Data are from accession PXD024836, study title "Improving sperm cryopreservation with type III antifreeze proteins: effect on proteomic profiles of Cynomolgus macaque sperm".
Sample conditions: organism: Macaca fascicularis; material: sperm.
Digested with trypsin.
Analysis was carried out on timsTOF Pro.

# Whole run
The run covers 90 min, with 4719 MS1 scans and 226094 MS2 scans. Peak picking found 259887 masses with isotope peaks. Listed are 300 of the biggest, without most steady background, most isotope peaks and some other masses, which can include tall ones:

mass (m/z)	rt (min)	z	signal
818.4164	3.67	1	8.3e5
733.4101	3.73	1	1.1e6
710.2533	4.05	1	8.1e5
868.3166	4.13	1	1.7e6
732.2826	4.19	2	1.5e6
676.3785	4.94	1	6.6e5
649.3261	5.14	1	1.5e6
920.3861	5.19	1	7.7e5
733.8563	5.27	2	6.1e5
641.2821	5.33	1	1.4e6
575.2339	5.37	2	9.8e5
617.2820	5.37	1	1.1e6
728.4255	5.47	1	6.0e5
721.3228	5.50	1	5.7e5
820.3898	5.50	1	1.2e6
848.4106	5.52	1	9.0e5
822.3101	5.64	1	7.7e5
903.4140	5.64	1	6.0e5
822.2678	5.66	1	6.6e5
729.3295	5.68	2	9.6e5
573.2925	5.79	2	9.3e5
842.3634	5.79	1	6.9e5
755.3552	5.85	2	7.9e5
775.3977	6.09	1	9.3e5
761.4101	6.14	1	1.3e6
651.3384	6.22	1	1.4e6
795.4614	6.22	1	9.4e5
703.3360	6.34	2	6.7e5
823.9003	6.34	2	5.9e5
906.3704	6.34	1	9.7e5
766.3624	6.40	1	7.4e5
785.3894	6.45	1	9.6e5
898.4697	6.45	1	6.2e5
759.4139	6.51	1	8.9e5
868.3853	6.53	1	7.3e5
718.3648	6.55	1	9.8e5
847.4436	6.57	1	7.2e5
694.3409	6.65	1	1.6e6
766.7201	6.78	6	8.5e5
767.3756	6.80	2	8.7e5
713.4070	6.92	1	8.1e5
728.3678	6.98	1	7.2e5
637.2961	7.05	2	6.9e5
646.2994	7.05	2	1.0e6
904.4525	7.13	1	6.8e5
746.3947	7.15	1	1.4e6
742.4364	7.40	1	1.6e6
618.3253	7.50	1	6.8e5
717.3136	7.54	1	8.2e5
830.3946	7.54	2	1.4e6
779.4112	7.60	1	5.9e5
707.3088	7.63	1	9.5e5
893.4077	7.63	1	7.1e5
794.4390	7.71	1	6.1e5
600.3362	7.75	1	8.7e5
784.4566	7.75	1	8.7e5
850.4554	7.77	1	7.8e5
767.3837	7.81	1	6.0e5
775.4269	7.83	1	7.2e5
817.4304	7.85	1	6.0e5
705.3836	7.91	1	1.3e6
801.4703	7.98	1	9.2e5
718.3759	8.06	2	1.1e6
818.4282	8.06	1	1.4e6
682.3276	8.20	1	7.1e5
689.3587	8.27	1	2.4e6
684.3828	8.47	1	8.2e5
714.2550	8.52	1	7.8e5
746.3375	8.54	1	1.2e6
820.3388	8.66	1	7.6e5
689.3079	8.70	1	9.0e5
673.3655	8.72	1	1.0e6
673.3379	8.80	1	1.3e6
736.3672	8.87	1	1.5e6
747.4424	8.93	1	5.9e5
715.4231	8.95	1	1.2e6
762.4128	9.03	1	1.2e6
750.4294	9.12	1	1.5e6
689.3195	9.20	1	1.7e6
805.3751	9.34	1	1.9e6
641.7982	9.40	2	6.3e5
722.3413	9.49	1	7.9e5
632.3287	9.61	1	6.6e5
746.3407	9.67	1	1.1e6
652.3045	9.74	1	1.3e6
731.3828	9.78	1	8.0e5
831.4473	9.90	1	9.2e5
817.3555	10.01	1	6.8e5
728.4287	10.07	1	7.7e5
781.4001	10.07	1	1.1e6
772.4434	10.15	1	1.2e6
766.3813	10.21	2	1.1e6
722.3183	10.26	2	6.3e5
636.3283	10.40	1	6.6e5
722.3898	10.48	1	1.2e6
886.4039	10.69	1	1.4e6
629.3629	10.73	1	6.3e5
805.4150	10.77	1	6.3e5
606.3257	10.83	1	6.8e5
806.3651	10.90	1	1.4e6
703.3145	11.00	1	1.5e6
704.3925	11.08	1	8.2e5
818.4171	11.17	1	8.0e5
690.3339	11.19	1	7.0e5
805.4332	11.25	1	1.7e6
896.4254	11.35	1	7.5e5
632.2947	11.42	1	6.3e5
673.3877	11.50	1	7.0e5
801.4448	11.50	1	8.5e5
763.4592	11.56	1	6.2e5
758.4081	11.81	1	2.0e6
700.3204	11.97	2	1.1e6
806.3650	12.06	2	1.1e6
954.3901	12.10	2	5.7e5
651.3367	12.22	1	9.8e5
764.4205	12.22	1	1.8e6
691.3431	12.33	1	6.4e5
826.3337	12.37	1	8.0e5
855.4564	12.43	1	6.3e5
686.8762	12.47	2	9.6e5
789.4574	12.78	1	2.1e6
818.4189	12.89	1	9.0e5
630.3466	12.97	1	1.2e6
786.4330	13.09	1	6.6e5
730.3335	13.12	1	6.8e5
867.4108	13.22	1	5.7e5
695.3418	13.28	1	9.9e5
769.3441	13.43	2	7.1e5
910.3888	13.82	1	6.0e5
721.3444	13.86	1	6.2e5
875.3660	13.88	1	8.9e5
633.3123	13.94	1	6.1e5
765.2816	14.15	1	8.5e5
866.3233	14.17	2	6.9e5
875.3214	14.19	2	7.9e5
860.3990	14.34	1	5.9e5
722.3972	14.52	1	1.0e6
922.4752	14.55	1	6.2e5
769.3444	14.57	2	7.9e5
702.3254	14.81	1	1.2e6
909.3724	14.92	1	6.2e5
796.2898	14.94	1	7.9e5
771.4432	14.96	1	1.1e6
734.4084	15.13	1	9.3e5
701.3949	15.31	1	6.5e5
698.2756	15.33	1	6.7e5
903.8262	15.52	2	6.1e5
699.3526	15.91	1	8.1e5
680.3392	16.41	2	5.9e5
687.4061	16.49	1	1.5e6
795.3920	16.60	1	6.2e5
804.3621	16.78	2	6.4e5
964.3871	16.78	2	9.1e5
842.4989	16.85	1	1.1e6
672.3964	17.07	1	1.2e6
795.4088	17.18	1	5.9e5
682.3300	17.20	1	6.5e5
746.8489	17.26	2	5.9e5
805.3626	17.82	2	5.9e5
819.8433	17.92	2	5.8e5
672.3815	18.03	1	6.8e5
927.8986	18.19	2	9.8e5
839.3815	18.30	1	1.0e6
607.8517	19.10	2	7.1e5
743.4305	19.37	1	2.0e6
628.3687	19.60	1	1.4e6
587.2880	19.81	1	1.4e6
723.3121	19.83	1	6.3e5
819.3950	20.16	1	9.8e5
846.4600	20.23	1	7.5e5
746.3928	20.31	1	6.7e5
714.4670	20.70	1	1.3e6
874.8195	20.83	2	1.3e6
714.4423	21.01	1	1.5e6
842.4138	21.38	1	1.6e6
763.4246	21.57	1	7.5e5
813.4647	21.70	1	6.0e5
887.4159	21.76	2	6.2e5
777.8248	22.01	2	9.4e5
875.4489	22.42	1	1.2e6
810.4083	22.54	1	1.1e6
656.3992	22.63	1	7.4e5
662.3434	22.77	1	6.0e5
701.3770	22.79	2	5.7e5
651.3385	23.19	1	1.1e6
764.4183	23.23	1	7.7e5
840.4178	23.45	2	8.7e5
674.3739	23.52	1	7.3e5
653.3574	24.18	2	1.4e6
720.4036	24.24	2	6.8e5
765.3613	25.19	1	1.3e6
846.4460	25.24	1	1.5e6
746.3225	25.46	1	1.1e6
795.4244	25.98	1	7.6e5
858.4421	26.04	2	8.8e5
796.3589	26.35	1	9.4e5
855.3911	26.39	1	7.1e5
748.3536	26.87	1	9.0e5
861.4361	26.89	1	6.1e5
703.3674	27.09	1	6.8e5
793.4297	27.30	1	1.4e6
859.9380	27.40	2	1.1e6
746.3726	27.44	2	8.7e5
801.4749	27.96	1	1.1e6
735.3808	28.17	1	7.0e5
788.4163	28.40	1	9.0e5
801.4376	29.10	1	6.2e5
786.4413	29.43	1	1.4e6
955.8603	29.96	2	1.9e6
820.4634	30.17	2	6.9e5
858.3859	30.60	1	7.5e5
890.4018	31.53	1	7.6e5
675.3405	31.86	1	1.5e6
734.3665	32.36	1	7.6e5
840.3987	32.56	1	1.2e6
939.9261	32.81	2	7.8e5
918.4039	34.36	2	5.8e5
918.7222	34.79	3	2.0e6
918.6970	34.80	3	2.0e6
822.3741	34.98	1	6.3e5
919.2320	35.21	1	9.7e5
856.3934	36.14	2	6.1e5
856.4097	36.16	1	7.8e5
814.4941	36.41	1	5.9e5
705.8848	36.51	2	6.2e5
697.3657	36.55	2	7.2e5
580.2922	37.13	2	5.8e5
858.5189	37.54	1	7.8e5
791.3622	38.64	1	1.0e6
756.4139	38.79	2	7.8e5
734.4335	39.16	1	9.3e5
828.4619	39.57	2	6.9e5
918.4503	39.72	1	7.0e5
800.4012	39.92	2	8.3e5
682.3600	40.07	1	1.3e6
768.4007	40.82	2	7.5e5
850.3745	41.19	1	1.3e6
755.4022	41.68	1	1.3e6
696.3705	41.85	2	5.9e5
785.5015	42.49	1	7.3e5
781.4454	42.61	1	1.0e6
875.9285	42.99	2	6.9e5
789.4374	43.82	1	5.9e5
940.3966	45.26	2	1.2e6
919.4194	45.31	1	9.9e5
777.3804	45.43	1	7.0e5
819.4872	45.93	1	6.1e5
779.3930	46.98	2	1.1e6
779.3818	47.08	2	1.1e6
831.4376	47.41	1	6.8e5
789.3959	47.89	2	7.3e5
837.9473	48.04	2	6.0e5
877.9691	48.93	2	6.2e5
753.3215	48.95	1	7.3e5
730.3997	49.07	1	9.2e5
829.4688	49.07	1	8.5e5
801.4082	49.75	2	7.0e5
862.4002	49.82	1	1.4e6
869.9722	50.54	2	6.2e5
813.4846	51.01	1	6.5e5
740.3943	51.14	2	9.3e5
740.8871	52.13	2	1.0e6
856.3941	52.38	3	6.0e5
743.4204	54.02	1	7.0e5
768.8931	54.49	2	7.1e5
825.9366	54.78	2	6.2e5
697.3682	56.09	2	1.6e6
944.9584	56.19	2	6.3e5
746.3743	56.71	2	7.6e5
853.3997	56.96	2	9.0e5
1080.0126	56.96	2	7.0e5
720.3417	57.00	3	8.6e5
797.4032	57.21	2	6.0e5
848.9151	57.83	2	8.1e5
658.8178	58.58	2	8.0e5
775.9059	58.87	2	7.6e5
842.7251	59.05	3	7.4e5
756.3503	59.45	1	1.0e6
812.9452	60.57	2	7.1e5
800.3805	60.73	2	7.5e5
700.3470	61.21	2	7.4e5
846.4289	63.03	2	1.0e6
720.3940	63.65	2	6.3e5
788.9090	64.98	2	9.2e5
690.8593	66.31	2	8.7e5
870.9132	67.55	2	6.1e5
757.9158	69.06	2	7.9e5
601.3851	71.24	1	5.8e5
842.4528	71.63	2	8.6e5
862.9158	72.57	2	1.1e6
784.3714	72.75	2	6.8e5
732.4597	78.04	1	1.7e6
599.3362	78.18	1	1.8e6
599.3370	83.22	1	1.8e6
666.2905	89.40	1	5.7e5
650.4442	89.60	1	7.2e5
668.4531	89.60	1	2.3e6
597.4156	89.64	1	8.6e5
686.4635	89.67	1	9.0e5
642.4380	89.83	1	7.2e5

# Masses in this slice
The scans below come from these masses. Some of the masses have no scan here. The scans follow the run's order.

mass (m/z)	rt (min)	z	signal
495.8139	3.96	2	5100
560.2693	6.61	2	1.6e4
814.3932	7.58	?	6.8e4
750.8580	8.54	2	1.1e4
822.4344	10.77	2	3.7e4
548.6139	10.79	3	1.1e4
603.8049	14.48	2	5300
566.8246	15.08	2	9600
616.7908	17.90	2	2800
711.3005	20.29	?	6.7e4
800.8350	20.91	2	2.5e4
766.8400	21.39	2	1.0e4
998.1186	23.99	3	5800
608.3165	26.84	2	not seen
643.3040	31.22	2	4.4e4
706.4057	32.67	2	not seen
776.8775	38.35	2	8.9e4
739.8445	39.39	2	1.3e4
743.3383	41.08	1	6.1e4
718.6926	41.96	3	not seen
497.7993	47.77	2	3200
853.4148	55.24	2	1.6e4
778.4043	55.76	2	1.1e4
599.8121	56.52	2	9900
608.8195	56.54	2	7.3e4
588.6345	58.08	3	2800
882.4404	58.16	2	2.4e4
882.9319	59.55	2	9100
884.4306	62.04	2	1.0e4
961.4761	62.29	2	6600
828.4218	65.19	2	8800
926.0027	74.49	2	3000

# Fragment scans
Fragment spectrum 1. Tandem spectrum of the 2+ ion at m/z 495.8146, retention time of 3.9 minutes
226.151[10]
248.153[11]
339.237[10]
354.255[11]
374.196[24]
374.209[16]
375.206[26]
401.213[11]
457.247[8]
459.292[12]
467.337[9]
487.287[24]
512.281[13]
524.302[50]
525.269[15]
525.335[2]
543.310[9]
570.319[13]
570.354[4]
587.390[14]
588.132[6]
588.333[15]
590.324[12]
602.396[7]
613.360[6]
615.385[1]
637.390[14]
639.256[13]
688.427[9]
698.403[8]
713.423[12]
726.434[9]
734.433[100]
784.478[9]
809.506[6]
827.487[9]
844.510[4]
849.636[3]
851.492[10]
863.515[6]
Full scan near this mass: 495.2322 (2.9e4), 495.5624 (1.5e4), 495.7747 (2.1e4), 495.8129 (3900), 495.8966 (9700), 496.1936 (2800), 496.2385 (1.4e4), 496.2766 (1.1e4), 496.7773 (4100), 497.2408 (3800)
Assignment: no confident match

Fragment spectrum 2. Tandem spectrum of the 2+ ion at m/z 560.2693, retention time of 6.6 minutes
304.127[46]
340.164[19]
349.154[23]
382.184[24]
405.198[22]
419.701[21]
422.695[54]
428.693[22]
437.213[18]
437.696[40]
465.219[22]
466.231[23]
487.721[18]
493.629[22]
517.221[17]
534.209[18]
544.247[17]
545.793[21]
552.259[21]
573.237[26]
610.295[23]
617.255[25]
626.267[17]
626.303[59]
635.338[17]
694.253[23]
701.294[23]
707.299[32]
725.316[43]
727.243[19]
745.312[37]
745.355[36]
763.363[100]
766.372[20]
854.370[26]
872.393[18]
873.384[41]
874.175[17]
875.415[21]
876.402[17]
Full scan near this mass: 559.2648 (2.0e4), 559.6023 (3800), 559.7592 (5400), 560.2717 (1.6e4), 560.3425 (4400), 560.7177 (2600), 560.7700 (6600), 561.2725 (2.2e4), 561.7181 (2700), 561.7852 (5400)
Assignment: DLQHGSSFTK
How sure: likely
Ion assignments: 763.36: y7; 626.30: y6; 725.32: b7; 437.70: y8-NH3 2+; 745.36: y7-H2O; 707.30: b7-H2O; 854.37: b8-H2O; 382.18: y7 2+; 552.26: y5-NH3; 437.21: y8-H2O 2+; 872.39: b8

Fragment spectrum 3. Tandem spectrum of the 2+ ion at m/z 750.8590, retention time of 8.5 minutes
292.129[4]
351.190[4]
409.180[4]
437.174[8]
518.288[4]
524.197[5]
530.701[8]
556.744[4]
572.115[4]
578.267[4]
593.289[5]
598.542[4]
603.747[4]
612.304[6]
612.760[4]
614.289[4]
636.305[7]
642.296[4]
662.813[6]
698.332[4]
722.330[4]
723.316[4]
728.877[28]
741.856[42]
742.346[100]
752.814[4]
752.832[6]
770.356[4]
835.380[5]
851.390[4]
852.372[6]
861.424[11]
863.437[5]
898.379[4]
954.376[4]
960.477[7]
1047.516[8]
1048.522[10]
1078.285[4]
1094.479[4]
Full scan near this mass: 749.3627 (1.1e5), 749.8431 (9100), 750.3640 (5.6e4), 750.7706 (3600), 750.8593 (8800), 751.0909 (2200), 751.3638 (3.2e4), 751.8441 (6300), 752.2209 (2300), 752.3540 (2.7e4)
Assignment: QTSHSVTQNEELK
How sure: very likely
Ion assignments: 742.35: precursor-NH3 2+; 741.86: precursor-H2O 2+; 861.42: y7; 1048.52: y9 13C; 437.17: b4-NH3; 1047.52: y9; 960.48: y8; 636.31: y11 2+; 852.37: b8-NH3; 556.74: b10 2+; 1094.48: b10-H2O; 851.39: b8-H2O

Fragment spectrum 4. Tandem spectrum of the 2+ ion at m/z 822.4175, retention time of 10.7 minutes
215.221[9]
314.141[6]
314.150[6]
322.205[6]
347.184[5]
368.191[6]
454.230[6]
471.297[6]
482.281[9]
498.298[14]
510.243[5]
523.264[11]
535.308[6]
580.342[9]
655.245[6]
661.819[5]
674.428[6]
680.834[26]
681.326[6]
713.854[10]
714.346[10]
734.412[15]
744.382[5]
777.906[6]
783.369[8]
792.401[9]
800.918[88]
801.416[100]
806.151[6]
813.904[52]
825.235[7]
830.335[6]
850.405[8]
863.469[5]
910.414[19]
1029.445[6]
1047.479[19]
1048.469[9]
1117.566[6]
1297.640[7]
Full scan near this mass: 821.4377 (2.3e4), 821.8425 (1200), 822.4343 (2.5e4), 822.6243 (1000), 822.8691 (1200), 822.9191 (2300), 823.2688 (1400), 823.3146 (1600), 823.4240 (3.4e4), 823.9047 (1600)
Assignment: [Carbamyl]-LKNVVHGASNAYEAK
How sure: long shot
Close rivals: LK[Carbamyl]NVVHGASNAYEAK (long shot)
Ion assignments under the best match: 813.90: precursor-NH3 2+; 1047.48: y10; 910.41: y9; 734.41: b6; 498.30: b4; 713.85: b13 2+; 580.34: b5-NH3; 1297.64: b12; 1117.57: b11-NH3; 744.38: y14 2+; 347.18: y3; 510.24: y4

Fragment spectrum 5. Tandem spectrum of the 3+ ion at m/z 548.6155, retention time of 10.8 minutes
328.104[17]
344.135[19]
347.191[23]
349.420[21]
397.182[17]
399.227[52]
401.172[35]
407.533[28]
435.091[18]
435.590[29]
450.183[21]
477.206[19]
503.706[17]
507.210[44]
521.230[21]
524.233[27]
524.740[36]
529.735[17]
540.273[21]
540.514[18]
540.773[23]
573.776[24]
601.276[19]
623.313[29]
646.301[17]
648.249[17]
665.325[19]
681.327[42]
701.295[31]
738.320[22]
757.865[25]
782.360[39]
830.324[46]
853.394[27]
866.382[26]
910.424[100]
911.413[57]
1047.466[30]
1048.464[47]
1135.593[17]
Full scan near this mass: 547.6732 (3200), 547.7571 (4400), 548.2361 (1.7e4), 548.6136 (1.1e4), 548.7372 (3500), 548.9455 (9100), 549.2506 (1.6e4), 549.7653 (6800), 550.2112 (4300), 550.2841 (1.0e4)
Assignment: LK[Carbamyl]NVVHGASNAYEAK
How sure: very likely
Close rivals: [Carbamyl]-LKNVVHGASNAYEAK (long shot)
Ion assignments under the best match: 910.42: y9; 399.23: b3; 782.36: y7; 1047.47: y10; 623.31: y12 2+; 524.23: y10 2+; 853.39: y8; 573.78: y11 2+; 347.19: y3

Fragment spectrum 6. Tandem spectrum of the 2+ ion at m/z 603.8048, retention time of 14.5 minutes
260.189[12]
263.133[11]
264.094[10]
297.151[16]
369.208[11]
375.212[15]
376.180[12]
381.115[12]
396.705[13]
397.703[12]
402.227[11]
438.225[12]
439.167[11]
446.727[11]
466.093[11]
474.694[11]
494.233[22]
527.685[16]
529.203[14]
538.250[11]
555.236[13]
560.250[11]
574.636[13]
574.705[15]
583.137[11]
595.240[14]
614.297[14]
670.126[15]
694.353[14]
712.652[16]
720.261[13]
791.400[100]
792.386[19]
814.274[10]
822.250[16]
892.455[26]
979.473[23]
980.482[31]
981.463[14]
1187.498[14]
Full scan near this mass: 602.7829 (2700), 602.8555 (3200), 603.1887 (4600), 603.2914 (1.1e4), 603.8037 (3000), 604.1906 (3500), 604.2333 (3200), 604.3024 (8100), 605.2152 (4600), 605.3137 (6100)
Assignment: LNSTPTVTSMR
How sure: near certain
Ion assignments: 791.40: y7; 892.46: y8; 979.47: y9; 494.23: y4; 297.15: b3-H2O; 614.30: b6; 694.35: y6; 438.23: y8-NH3 2+; 446.73: y8 2+; 538.25: y10-H2O 2+

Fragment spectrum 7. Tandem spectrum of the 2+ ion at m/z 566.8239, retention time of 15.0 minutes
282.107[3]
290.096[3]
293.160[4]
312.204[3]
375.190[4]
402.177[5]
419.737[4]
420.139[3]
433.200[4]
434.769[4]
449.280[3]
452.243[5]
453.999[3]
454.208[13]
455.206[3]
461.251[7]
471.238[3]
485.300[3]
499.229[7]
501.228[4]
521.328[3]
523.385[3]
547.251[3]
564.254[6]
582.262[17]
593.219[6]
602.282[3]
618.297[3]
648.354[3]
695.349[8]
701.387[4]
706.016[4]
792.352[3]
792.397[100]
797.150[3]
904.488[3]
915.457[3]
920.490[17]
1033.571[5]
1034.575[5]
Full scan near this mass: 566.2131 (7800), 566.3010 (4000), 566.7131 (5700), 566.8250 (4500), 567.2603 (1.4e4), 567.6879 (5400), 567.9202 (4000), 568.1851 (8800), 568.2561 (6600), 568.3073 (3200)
Assignment: VLKPIQC[Carbamidomethyl]FK
How sure: near certain
Ion assignments: 792.40: y6; 920.49: y7; 582.26: y4; 454.21: y3; 695.35: y5; 499.23: internal PIQC[Carbamidomethyl]; 564.25: y4-H2O; 402.18: internal IQC[Carbamidomethyl]; 1034.58: y8 13C; 1033.57: y8

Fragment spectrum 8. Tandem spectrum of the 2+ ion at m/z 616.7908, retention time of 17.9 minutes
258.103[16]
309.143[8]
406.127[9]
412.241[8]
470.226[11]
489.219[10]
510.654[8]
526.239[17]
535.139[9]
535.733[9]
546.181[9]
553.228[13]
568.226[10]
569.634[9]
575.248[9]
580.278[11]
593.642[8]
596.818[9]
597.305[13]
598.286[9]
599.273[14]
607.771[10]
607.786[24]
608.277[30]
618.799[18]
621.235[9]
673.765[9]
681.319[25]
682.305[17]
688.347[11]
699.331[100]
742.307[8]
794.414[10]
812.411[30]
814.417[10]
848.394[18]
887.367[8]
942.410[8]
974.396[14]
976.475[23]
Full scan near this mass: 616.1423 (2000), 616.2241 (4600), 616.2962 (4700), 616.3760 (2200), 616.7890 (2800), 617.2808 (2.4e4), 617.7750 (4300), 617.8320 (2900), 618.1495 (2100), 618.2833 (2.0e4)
Assignment: QEYITQEGHK
How sure: toss-up
Ion assignments: 699.33: y6; 608.28: precursor-NH3 2+; 812.41: y7; 681.32: y6-H2O; 607.79: precursor-H2O 2+; 682.31: y6-NH3; 580.28: y5-H2O; 470.23: y4; 794.41: y7-H2O; 598.29: y5

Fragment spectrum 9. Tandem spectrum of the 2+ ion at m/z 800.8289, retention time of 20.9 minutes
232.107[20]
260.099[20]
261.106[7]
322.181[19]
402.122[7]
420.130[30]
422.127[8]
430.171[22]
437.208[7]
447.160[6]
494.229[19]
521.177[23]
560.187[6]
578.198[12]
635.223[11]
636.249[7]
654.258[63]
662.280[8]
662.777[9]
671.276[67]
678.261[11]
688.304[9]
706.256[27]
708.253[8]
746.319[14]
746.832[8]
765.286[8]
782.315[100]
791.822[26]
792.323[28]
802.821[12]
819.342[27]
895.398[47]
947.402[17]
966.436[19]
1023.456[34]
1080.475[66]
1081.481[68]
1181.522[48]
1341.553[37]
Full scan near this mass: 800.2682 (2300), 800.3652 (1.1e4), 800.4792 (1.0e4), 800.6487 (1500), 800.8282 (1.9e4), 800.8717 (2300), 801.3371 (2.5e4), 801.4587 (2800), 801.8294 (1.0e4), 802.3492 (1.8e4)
Assignment: C[Carbamidomethyl]VC[Carbamidomethyl]TGGAIQC[Carbamidomethyl]GDFR
How sure: near certain
Ion assignments: 782.32: y6; 1081.48: y10 13C; 671.28: y12 2+; 1080.48: y10; 654.26: y5; 1181.52: y11; 895.40: y7; 1341.55: y12; 1023.46: y9; 420.13: b3; 792.32: precursor-NH3 2+; 706.26: b7; 819.34: b8; 791.82: precursor-H2O 2+; 521.18: b4; 232.11: a2; 260.10: b2; 322.18: y2; 494.23: y4; 966.44: y8; 947.40: b9; 578.20: b5; 635.22: b6; 678.26: a7; 662.78: y12-H2O 2+ 13C; 765.29: y6-NH3; 662.28: y12-H2O 2+; 402.12: b3-H2O; 437.21: y3; 636.25: y5-H2O; 560.19: b5-H2O

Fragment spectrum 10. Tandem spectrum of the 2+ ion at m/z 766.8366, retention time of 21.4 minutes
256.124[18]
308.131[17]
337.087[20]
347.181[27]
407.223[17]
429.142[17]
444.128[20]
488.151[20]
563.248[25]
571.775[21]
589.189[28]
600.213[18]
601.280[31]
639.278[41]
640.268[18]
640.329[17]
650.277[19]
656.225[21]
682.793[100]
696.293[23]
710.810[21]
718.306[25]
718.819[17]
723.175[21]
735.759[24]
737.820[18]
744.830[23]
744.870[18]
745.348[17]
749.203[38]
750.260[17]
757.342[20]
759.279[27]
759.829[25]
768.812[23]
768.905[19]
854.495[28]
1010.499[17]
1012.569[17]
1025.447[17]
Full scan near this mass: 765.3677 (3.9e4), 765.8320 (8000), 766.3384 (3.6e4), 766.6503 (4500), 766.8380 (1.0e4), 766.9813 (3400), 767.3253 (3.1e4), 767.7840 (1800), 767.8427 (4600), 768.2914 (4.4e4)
Assignment: none found

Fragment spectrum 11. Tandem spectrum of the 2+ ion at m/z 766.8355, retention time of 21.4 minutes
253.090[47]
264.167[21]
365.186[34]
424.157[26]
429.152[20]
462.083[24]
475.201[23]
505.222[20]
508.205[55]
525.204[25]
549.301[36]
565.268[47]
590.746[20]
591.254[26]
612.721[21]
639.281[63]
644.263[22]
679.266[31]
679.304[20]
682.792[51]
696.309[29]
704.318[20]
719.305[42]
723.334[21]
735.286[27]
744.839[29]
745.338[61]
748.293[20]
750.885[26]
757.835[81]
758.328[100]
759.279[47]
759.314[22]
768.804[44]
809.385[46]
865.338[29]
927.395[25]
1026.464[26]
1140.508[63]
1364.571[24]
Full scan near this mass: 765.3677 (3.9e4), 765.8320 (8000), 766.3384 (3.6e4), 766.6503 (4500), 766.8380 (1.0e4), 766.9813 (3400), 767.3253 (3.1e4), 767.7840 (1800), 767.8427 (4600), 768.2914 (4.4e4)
Assignment: PASHDSELMASMTR
How sure: very likely
Ion assignments: 758.33: precursor-NH3 2+; 757.84: precursor-H2O 2+; 639.28: y11 2+; 1140.51: y10; 508.21: b5; 682.79: y12 2+; 565.27: y5; 809.39: y7; 696.31: y6; 1364.57: y12

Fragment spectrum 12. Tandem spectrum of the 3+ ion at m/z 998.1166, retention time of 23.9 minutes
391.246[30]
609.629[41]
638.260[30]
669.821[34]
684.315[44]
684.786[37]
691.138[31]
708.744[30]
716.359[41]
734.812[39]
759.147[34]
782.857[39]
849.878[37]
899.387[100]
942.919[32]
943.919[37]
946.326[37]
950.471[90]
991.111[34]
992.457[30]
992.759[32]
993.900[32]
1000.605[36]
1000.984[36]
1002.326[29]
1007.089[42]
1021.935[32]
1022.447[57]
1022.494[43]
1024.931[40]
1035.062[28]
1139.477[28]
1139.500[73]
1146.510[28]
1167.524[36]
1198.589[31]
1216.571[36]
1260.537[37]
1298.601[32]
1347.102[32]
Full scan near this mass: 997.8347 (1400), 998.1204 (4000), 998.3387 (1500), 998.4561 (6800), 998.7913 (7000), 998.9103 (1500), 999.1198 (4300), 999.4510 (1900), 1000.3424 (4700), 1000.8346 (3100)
Assignment: DQSETGLHKPC[Carbamidomethyl]DVSAATSSAYAGGEGIQR
How sure: very likely
Ion assignments: 899.39: b17 2+; 950.47: y9; 684.32: y14 2+; 716.36: y7; 684.79: b12 2+; 1260.54: b25 2+; 1167.52: b23 2+; 1216.57: y24 2+; 942.92: b18 2+; 1021.94: b20 2+; 992.46: precursor-NH3 3+

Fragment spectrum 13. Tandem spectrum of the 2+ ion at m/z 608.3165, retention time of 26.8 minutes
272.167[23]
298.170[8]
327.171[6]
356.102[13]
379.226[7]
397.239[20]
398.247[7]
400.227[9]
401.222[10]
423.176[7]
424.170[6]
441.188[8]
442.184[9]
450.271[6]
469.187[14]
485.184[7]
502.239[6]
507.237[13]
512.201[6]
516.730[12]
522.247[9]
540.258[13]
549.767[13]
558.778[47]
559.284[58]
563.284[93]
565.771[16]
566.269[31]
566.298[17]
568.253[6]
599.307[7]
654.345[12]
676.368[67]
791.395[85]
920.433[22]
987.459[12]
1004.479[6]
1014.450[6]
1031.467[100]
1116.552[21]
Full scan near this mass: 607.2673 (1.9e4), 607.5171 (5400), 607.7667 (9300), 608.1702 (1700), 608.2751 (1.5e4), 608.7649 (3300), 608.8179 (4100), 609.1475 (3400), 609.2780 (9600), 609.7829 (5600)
Assignment: VLT[Dehydrated]EDIYQPR
How sure: very likely
Ion assignments: 563.28: y4; 791.40: y6; 676.37: y5; 559.28: y9 2+ 13C; 558.78: y9 2+; 272.17: y2; 920.43: y7; 1116.55: y9; 540.26: b5; 400.23: y3; 522.25: b5-H2O; 441.19: internal LT[Dehydrated]ED; 599.31: precursor-H2O 2+; 502.24: y8 2+

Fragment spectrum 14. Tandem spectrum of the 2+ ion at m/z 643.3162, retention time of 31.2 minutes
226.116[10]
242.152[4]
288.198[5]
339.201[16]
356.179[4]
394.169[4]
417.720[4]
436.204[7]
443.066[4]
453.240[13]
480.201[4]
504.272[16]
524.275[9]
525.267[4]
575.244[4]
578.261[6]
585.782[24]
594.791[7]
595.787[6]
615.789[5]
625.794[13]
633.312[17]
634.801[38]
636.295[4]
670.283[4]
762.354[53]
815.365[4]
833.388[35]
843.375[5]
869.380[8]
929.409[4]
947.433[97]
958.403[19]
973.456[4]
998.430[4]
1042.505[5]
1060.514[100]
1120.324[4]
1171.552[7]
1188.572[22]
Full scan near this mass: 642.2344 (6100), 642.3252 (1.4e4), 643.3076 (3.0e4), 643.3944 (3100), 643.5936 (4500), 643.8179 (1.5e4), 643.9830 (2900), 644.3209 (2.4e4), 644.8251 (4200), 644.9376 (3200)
Assignment: PQINAEESEIR
How sure: near certain
Ion assignments: 1060.51: y9; 947.43: y8; 762.35: y6; 634.80: precursor-NH3 2+; 833.39: y7; 585.78: y10-H2O 2+; 1188.57: y10; 633.31: y5; 504.27: y4; 339.20: b3; 453.24: b4; 226.12: b2; 524.28: b5; 1171.55: y10-NH3; 594.79: y10 2+; 1042.51: y9-H2O; 288.20: y2; 636.30: b6-NH3; 998.43: b9

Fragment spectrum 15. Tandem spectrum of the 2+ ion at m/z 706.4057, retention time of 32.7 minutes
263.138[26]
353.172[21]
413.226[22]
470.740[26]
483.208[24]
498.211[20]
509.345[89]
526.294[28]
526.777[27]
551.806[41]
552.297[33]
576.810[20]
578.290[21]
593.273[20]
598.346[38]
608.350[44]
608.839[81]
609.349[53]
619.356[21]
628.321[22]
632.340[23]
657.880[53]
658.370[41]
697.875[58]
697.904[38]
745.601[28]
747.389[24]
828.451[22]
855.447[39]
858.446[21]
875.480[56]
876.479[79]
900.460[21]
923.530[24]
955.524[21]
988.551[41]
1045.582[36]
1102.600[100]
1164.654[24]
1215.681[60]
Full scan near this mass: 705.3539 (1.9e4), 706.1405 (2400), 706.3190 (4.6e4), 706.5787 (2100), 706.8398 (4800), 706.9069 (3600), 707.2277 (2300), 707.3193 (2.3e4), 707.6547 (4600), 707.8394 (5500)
Assignment: PVLGGLKEEQITK
How sure: near certain
Ion assignments: 1102.60: y10; 1215.68: y11; 875.48: y7; 657.88: y12 2+; 608.35: y11 2+; 988.55: y8; 551.81: y10 2+; 697.90: precursor-NH3 2+; 1045.58: y9; 526.29: b10 2+; 747.39: y6; 923.53: b9; 1164.65: b11; 858.45: y7-NH3

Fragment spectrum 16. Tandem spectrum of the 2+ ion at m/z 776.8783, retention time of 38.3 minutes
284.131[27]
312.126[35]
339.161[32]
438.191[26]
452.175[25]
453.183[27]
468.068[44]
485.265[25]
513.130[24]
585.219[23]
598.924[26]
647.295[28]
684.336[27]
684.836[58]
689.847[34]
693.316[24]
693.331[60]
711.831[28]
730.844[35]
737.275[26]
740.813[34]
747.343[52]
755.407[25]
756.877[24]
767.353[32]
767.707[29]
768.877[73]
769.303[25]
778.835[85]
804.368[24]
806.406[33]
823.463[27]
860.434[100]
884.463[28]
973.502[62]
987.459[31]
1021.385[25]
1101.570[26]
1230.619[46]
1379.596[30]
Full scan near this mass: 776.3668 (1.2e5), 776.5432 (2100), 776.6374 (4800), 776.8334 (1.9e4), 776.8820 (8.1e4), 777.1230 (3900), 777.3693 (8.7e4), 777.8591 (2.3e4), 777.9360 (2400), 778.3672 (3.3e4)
Assignment: GQHEQLLNNLC[Carbamidomethyl]AR
How sure: very likely
Ion assignments: 860.43: y7; 973.50: y8; 693.33: b6; 747.34: y6; 1230.62: y10; 806.41: b7; 684.34: y11 2+; 1101.57: y9; 452.18: b4

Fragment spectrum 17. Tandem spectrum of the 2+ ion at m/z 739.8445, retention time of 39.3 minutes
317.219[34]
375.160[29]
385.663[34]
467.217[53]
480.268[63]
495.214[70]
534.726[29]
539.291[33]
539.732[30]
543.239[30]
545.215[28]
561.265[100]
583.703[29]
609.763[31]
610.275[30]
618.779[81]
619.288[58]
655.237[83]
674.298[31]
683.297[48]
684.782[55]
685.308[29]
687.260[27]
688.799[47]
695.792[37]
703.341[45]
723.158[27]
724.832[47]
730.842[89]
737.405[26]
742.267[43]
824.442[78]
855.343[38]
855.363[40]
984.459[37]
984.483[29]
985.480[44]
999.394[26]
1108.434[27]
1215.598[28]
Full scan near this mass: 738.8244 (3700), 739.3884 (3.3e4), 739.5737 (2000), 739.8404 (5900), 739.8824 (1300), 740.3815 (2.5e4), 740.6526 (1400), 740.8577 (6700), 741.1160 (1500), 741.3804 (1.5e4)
Assignment: IEDHC[Carbamidomethyl]SLGSYGLK
How sure: near certain
Ion assignments: 561.27: y10 2+; 730.84: precursor-H2O 2+; 655.24: b5; 618.78: y11 2+; 824.44: y8; 495.21: b4; 480.27: y4; 467.22: a4; 683.30: y12 2+; 742.27: b6; 855.36: b7; 317.22: y3; 674.30: y12-H2O 2+; 610.28: y11-NH3 2+; 984.48: y9; 999.39: b9; 737.41: y7

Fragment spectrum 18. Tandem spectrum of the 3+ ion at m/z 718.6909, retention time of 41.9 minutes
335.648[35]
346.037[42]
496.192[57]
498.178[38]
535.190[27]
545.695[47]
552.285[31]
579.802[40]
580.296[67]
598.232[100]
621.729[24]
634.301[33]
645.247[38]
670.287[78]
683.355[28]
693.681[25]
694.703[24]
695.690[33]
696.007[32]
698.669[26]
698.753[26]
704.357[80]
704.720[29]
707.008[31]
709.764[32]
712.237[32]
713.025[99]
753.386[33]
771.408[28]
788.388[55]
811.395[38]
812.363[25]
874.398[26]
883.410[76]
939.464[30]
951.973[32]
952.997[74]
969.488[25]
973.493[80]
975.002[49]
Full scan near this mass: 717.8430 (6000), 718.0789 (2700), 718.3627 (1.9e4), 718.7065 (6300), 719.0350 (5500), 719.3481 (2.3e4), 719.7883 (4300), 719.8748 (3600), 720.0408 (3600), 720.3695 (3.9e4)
Assignment: AHSSMVGVNLPHKASGFLMK[Carbamyl]
How sure: long shot
Close rivals: AHSSMVGVNLPHK[Carbamyl]ASGFLMK (long shot)
Ion assignments under the best match: 713.03: precursor-NH3 3+; 973.49: y18 2+; 670.29: b7; 883.41: b9; 496.19: b5-H2O; 579.80: y10 2+; 335.65: b7 2+; 771.41: y14 2+

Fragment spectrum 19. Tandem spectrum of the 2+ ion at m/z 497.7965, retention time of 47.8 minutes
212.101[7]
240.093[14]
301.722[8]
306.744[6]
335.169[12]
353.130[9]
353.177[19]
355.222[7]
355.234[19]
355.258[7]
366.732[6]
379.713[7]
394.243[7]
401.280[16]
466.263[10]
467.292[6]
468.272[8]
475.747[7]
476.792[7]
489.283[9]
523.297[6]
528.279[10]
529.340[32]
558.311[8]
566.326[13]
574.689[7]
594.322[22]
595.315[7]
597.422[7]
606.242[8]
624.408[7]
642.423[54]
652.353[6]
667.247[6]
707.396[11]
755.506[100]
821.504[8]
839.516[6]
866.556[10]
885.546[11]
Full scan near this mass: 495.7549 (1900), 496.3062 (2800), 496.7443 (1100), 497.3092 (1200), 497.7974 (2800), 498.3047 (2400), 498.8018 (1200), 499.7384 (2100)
Assignment: no reliable match

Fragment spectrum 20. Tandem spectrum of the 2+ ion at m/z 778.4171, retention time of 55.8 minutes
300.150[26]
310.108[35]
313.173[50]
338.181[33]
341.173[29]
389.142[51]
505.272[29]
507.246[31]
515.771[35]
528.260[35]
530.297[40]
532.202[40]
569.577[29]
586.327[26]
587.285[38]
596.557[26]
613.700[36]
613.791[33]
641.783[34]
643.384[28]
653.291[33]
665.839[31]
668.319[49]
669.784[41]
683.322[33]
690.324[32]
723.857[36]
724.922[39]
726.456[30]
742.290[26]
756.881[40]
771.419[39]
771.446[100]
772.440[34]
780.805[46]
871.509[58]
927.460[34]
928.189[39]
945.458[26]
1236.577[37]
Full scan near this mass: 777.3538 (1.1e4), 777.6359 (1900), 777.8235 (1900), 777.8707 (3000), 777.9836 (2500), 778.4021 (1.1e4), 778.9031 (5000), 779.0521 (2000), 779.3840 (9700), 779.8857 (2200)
Assignment: EPTVTSAVGALLQNR
How sure: very likely
Ion assignments: 771.45: y7; 668.32: b7-H2O; 530.30: y4; 528.26: b5; 643.38: y5; 300.15: a3

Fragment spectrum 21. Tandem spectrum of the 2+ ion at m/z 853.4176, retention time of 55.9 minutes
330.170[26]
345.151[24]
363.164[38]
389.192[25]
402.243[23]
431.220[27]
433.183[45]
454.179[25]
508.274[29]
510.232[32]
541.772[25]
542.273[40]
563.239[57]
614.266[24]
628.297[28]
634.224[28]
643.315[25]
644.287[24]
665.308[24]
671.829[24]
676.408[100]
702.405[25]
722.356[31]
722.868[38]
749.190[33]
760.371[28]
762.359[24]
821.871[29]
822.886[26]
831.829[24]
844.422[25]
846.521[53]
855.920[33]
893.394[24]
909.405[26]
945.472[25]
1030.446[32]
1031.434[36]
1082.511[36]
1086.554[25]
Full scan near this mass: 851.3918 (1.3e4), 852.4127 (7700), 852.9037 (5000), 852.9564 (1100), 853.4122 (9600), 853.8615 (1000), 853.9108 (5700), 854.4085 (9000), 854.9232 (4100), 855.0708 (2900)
Assignment: FNTFIHEDIWNIR picked at isotope +1
How sure: very likely
Ion assignments: 542.27: y8 2+ 13C; 363.16: b3; 510.23: b4; 760.37: b6; 541.77: y8 2+; 945.47: y7; 345.15: b3-H2O; 402.24: y3

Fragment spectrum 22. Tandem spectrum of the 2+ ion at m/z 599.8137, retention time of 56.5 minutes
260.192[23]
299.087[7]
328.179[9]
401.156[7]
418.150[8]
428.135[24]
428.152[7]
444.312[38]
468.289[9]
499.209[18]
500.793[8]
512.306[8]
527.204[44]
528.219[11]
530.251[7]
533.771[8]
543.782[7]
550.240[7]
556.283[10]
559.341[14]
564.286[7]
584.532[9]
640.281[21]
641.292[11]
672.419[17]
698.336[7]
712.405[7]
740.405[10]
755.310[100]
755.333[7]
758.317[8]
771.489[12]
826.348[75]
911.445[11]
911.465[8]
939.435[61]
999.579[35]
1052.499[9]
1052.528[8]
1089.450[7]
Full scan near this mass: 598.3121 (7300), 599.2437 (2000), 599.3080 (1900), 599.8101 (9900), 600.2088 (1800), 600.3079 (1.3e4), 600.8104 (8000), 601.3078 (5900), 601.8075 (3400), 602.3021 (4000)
Assignment: no peptide assigned

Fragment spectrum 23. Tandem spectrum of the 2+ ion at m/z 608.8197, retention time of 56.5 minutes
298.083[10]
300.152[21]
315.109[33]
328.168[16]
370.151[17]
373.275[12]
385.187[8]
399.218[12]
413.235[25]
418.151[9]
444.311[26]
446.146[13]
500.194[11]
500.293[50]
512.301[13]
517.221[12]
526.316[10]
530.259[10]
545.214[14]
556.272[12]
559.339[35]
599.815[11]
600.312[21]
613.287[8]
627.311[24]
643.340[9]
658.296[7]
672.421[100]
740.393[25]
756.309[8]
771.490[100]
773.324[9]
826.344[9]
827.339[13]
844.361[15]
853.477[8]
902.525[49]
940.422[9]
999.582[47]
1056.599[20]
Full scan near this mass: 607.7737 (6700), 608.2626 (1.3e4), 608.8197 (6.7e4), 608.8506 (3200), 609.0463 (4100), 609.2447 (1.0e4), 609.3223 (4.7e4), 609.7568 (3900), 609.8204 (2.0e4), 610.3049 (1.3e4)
Assignment: C[Carbamidomethyl]GPMVLDALIK
How sure: near certain
Ion assignments: 771.49: y7; 672.42: y6; 500.29: y9 2+; 902.53: y8; 999.58: y9; 559.34: y5; 315.11: b3; 444.31: y4; 413.24: internal LDAL; 627.31: internal PMVLDA; 600.31: precursor-NH3 2+; 300.15: internal LDA; 1056.60: y10; 844.36: b8; 545.21: b5; 446.15: b4; 556.27: internal PMVLD; 399.22: internal VLDA; 517.22: a5; 373.28: y3; 599.82: precursor-H2O 2+; 773.32: b7; 418.15: a4; 826.34: b8-H2O; 385.19: internal GPMV; 658.30: b6

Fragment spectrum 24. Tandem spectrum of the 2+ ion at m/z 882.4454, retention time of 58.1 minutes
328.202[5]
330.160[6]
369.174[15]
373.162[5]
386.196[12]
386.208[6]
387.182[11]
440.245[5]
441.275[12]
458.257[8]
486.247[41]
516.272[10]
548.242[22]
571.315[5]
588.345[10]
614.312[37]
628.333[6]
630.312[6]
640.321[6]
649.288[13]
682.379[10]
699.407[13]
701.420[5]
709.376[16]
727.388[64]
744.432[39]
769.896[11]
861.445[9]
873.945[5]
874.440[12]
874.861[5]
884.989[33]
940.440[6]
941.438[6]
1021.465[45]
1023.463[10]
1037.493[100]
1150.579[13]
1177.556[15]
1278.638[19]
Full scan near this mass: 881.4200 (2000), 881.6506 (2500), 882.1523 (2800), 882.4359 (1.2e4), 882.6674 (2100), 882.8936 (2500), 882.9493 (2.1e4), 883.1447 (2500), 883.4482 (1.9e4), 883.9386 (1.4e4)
Assignment: DITGVQLPFYNSQGPK
How sure: near certain
Ion assignments: 1037.49: y9; 727.39: b7; 486.25: b5; 614.31: b6; 1278.64: y11; 709.38: b7-H2O; 369.17: b4-H2O; 1150.58: y10; 386.20: internal TGVQ; 387.18: b4; 516.27: y5; 458.26: a5; 941.44: y8 13C; 330.16: b3; 630.31: y6; 940.44: y8

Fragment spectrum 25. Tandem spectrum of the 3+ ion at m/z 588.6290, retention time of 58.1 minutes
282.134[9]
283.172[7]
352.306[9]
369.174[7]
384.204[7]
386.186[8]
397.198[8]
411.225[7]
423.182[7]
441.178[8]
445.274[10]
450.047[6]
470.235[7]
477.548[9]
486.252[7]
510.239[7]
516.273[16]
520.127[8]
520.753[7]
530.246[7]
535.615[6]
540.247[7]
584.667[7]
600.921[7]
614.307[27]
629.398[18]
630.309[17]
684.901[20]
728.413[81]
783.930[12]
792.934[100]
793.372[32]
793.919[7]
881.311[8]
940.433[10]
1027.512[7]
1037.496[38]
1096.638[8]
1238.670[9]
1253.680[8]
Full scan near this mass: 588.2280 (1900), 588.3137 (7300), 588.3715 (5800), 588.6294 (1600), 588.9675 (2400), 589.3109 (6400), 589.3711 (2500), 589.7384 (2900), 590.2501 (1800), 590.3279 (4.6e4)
Same neutral mass as scan 24, in a different charge state and at about the same time. The peaks in common include that scan's b5, b6, y5, y6, y8 and y9.
Assignment: DITGVQLPFYNSQGPK
How sure: very likely
Ion assignments: 1037.50: y9; 793.37: y7; 614.31: b6; 630.31: y6; 516.27: y5; 940.43: y8; 397.20: y7 2+; 486.25: b5; 369.17: b4-H2O; 510.24: y9-H2O 2+; 283.17: y3-H2O

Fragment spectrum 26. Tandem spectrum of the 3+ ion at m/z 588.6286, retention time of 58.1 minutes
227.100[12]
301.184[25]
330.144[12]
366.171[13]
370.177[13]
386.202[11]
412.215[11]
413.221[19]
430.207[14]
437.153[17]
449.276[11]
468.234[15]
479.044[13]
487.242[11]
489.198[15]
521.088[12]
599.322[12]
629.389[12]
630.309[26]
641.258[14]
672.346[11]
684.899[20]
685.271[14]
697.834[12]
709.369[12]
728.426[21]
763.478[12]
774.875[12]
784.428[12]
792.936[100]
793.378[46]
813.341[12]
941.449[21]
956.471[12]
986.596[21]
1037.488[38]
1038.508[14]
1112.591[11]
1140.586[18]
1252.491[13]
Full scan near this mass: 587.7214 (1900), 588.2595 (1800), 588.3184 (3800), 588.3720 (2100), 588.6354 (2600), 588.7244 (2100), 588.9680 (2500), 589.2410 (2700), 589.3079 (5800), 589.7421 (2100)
The same precursor as scan 25 and at about the same time. Shared peaks include scan 25's y6, y7 and y9.
Assignment: DITGVQLPFYNSQGPK
How sure: very likely
Ion assignments: 793.38: y7; 1037.49: y9; 630.31: y6; 301.18: y3; 709.37: y13-NH3 2+; 386.20: internal TGVQ; 412.22: y4-NH3

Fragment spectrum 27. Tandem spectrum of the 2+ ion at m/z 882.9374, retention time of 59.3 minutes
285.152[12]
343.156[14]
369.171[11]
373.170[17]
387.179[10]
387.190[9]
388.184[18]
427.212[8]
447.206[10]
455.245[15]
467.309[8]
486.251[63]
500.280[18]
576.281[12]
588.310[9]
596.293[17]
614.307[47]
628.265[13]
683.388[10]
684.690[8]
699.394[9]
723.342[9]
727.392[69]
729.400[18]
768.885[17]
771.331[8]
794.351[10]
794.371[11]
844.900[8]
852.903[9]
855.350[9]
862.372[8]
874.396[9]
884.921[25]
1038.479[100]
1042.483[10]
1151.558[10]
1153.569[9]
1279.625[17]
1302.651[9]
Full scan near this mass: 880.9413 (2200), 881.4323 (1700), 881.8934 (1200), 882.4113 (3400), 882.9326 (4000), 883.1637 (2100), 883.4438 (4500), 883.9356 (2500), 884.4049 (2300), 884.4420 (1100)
Relative to scan 24, the neutral mass is about 0.98 Da heavier. Shared peaks include that scan's b4, b5, b6 and b7. Moved by the same mass: scan 24's y9 to 1038.48, y10 to 1151.56, y11 to 1279.63.
Assignment: DITGVQLPFYN[Deamidated]SQGPK
How sure: toss-up
Close rivals: DITGVQLPFYNSQ[Deamidated]GPK (long shot)
Ion assignments under the best match: 1038.48: y9; 727.39: b7; 486.25: b5; 614.31: b6; 768.89: y14 2+; 1279.63: y11; 596.29: b6-H2O; 285.15: internal GVQ; 576.28: y10 2+; 794.37: y7; 369.17: b4-H2O; 1151.56: y10; 387.19: b4; 699.39: a7

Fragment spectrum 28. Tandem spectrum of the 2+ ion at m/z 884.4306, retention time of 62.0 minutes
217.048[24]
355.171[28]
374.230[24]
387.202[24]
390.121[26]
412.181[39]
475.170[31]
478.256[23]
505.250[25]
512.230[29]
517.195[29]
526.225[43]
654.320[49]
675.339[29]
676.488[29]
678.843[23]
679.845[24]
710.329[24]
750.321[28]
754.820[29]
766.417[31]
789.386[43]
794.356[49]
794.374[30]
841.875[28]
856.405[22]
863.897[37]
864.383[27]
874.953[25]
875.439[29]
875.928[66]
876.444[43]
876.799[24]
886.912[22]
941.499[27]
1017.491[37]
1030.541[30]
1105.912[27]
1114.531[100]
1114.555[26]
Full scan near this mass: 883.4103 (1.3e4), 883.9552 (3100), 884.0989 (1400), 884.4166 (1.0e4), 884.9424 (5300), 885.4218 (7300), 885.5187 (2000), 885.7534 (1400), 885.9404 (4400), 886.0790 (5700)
Assignment: TYFNKPDIDAWELR
How sure: toss-up
Ion assignments: 654.32: b5; 526.23: b4; 789.39: y6; 412.18: b3; 1017.49: y8; 512.23: internal PDIDA; 678.84: y11 2+

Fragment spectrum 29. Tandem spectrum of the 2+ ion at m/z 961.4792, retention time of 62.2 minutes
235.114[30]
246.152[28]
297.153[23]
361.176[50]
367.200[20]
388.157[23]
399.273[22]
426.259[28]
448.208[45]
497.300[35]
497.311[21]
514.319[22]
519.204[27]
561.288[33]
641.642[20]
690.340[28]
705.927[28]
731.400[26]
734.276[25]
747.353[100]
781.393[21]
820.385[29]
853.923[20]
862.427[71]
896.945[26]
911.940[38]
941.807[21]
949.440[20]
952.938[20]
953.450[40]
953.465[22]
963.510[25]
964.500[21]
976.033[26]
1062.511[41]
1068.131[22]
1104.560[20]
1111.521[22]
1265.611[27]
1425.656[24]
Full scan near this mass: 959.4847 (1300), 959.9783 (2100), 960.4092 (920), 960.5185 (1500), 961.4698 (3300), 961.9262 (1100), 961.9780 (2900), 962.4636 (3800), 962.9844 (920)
Assignment: VVQVAC[Carbamidomethyl]YEILGELSGER
How sure: near certain
Ion assignments: 747.35: y7; 862.43: y15 2+; 361.18: y3; 448.21: y4; 1062.51: b9; 911.94: y16 2+; 561.29: y5; 820.39: b7; 426.26: b4; 690.34: y6; 1265.61: y11; 1425.66: y12; 497.31: b5; 853.92: y15-NH3 2+; 949.44: b8

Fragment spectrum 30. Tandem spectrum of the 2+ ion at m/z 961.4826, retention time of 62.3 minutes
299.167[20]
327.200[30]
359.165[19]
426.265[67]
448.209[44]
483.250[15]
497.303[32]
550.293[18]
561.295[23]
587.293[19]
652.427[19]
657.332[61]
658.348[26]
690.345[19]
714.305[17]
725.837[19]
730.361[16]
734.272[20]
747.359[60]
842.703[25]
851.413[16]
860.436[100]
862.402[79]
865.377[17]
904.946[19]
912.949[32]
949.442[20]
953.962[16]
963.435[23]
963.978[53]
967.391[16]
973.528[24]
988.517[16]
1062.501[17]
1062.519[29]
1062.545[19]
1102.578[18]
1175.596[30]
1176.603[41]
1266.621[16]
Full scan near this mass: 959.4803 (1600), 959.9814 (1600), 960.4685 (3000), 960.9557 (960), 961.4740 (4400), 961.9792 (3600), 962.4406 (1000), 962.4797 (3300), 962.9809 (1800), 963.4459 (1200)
The same precursor as scan 29 and at about the same time. Shared peaks include scan 29's b4, b5, b8, b9, y4, y5, y6 and y7.
Assignment: VVQVAC[Carbamidomethyl]YEILGELSGER
How sure: near certain
Ion assignments: 860.44: y8; 862.40: y15 2+; 426.27: b4; 657.33: b6; 747.36: y7; 448.21: y4; 1176.60: b10 13C; 497.30: b5; 1175.60: b10; 327.20: b3; 1062.52: b9; 973.53: y9; 561.30: y5; 949.44: b8; 299.17: internal QVA; 690.35: y6; 1102.58: y10

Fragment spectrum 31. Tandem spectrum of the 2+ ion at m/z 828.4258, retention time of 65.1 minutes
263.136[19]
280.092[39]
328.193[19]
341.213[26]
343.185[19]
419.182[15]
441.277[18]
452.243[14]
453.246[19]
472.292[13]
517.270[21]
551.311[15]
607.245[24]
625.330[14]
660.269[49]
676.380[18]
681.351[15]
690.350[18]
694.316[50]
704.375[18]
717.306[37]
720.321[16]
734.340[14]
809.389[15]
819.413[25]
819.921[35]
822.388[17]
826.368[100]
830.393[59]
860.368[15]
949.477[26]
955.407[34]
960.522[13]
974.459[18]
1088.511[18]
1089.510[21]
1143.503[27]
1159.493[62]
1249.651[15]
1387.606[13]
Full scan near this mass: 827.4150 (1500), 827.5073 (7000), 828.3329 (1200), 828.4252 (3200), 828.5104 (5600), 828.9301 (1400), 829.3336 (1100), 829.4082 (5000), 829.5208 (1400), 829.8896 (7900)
Assignment: QGGLLVNFHPSILTC[Carbamidomethyl]
How sure: toss-up
Ion assignments: 280.09: y2; 819.92: precursor-NH3 2+; 949.48: b9-NH3; 819.41: precursor-H2O 2+; 1089.51: y9 13C; 1088.51: y9; 974.46: y8; 690.35: y6; 551.31: b6-NH3; 809.39: y7-H2O; 452.24: b5-NH3

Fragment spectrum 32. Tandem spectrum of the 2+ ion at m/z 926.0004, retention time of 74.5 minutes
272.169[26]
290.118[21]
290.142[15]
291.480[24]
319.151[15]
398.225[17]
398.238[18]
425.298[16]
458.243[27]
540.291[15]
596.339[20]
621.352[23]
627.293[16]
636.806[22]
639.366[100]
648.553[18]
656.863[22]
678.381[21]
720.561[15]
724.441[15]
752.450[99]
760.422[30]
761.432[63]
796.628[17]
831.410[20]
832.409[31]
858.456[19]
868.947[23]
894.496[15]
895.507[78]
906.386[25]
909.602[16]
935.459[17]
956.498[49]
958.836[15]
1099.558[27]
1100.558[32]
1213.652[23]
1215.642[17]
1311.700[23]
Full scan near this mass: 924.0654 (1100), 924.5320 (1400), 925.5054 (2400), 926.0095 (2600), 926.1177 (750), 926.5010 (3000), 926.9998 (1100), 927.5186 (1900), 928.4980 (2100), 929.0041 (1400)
Assignment: TLDPLVIGM[Oxidation]PQVLWPR
How sure: very likely
Ion assignments: 639.37: b6; 752.45: b7; 895.51: y7; 761.43: y13 2+; 956.50: b9; 1100.56: y9 13C; 458.24: y3; 1099.56: y9; 272.17: y2; 621.35: b6-H2O; 1311.70: y11; 540.29: b5

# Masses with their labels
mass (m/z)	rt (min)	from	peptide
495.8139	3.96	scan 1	not assigned
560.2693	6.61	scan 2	DLQHGSSFTK (uncertain)
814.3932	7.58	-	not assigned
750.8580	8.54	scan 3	QTSHSVTQNEELK
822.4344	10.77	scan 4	[Carbamyl]-LKNVVHGASNAYEAK (only a guess)
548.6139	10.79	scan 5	LK[Carbamyl]NVVHGASNAYEAK (site uncertain)
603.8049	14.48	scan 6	LNSTPTVTSMR
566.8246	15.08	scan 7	VLKPIQC[Carbamidomethyl]FK
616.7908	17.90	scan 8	QEYITQEGHK (uncertain)
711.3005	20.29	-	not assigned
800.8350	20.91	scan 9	C[Carbamidomethyl]VC[Carbamidomethyl]TGGAIQC[Carbamidomethyl]GDFR
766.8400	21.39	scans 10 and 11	PASHDSELMASMTR
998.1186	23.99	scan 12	DQSETGLHKPC[Carbamidomethyl]DVSAATSSAYAGGEGIQR
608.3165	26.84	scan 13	VLT[Dehydrated]EDIYQPR
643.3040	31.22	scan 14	PQINAEESEIR
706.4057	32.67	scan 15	PVLGGLKEEQITK
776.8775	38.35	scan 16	GQHEQLLNNLC[Carbamidomethyl]AR
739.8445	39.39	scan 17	IEDHC[Carbamidomethyl]SLGSYGLK
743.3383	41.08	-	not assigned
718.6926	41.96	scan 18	AHSSMVGVNLPHKASGFLMK[Carbamyl] (only a guess)
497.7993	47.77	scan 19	not assigned
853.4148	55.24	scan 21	FNTFIHEDIWNIR picked at isotope +1
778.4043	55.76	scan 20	EPTVTSAVGALLQNR
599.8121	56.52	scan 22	not assigned
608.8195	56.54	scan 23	C[Carbamidomethyl]GPMVLDALIK
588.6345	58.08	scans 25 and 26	DITGVQLPFYNSQGPK
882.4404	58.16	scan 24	DITGVQLPFYNSQGPK
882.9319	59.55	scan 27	DITGVQLPFYN[Deamidated]SQGPK (uncertain)
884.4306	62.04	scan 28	TYFNKPDIDAWELR (only a guess)
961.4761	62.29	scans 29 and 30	VVQVAC[Carbamidomethyl]YEILGELSGER
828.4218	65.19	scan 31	QGGLLVNFHPSILTC[Carbamidomethyl] (uncertain)
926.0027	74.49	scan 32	TLDPLVIGM[Oxidation]PQVLWPR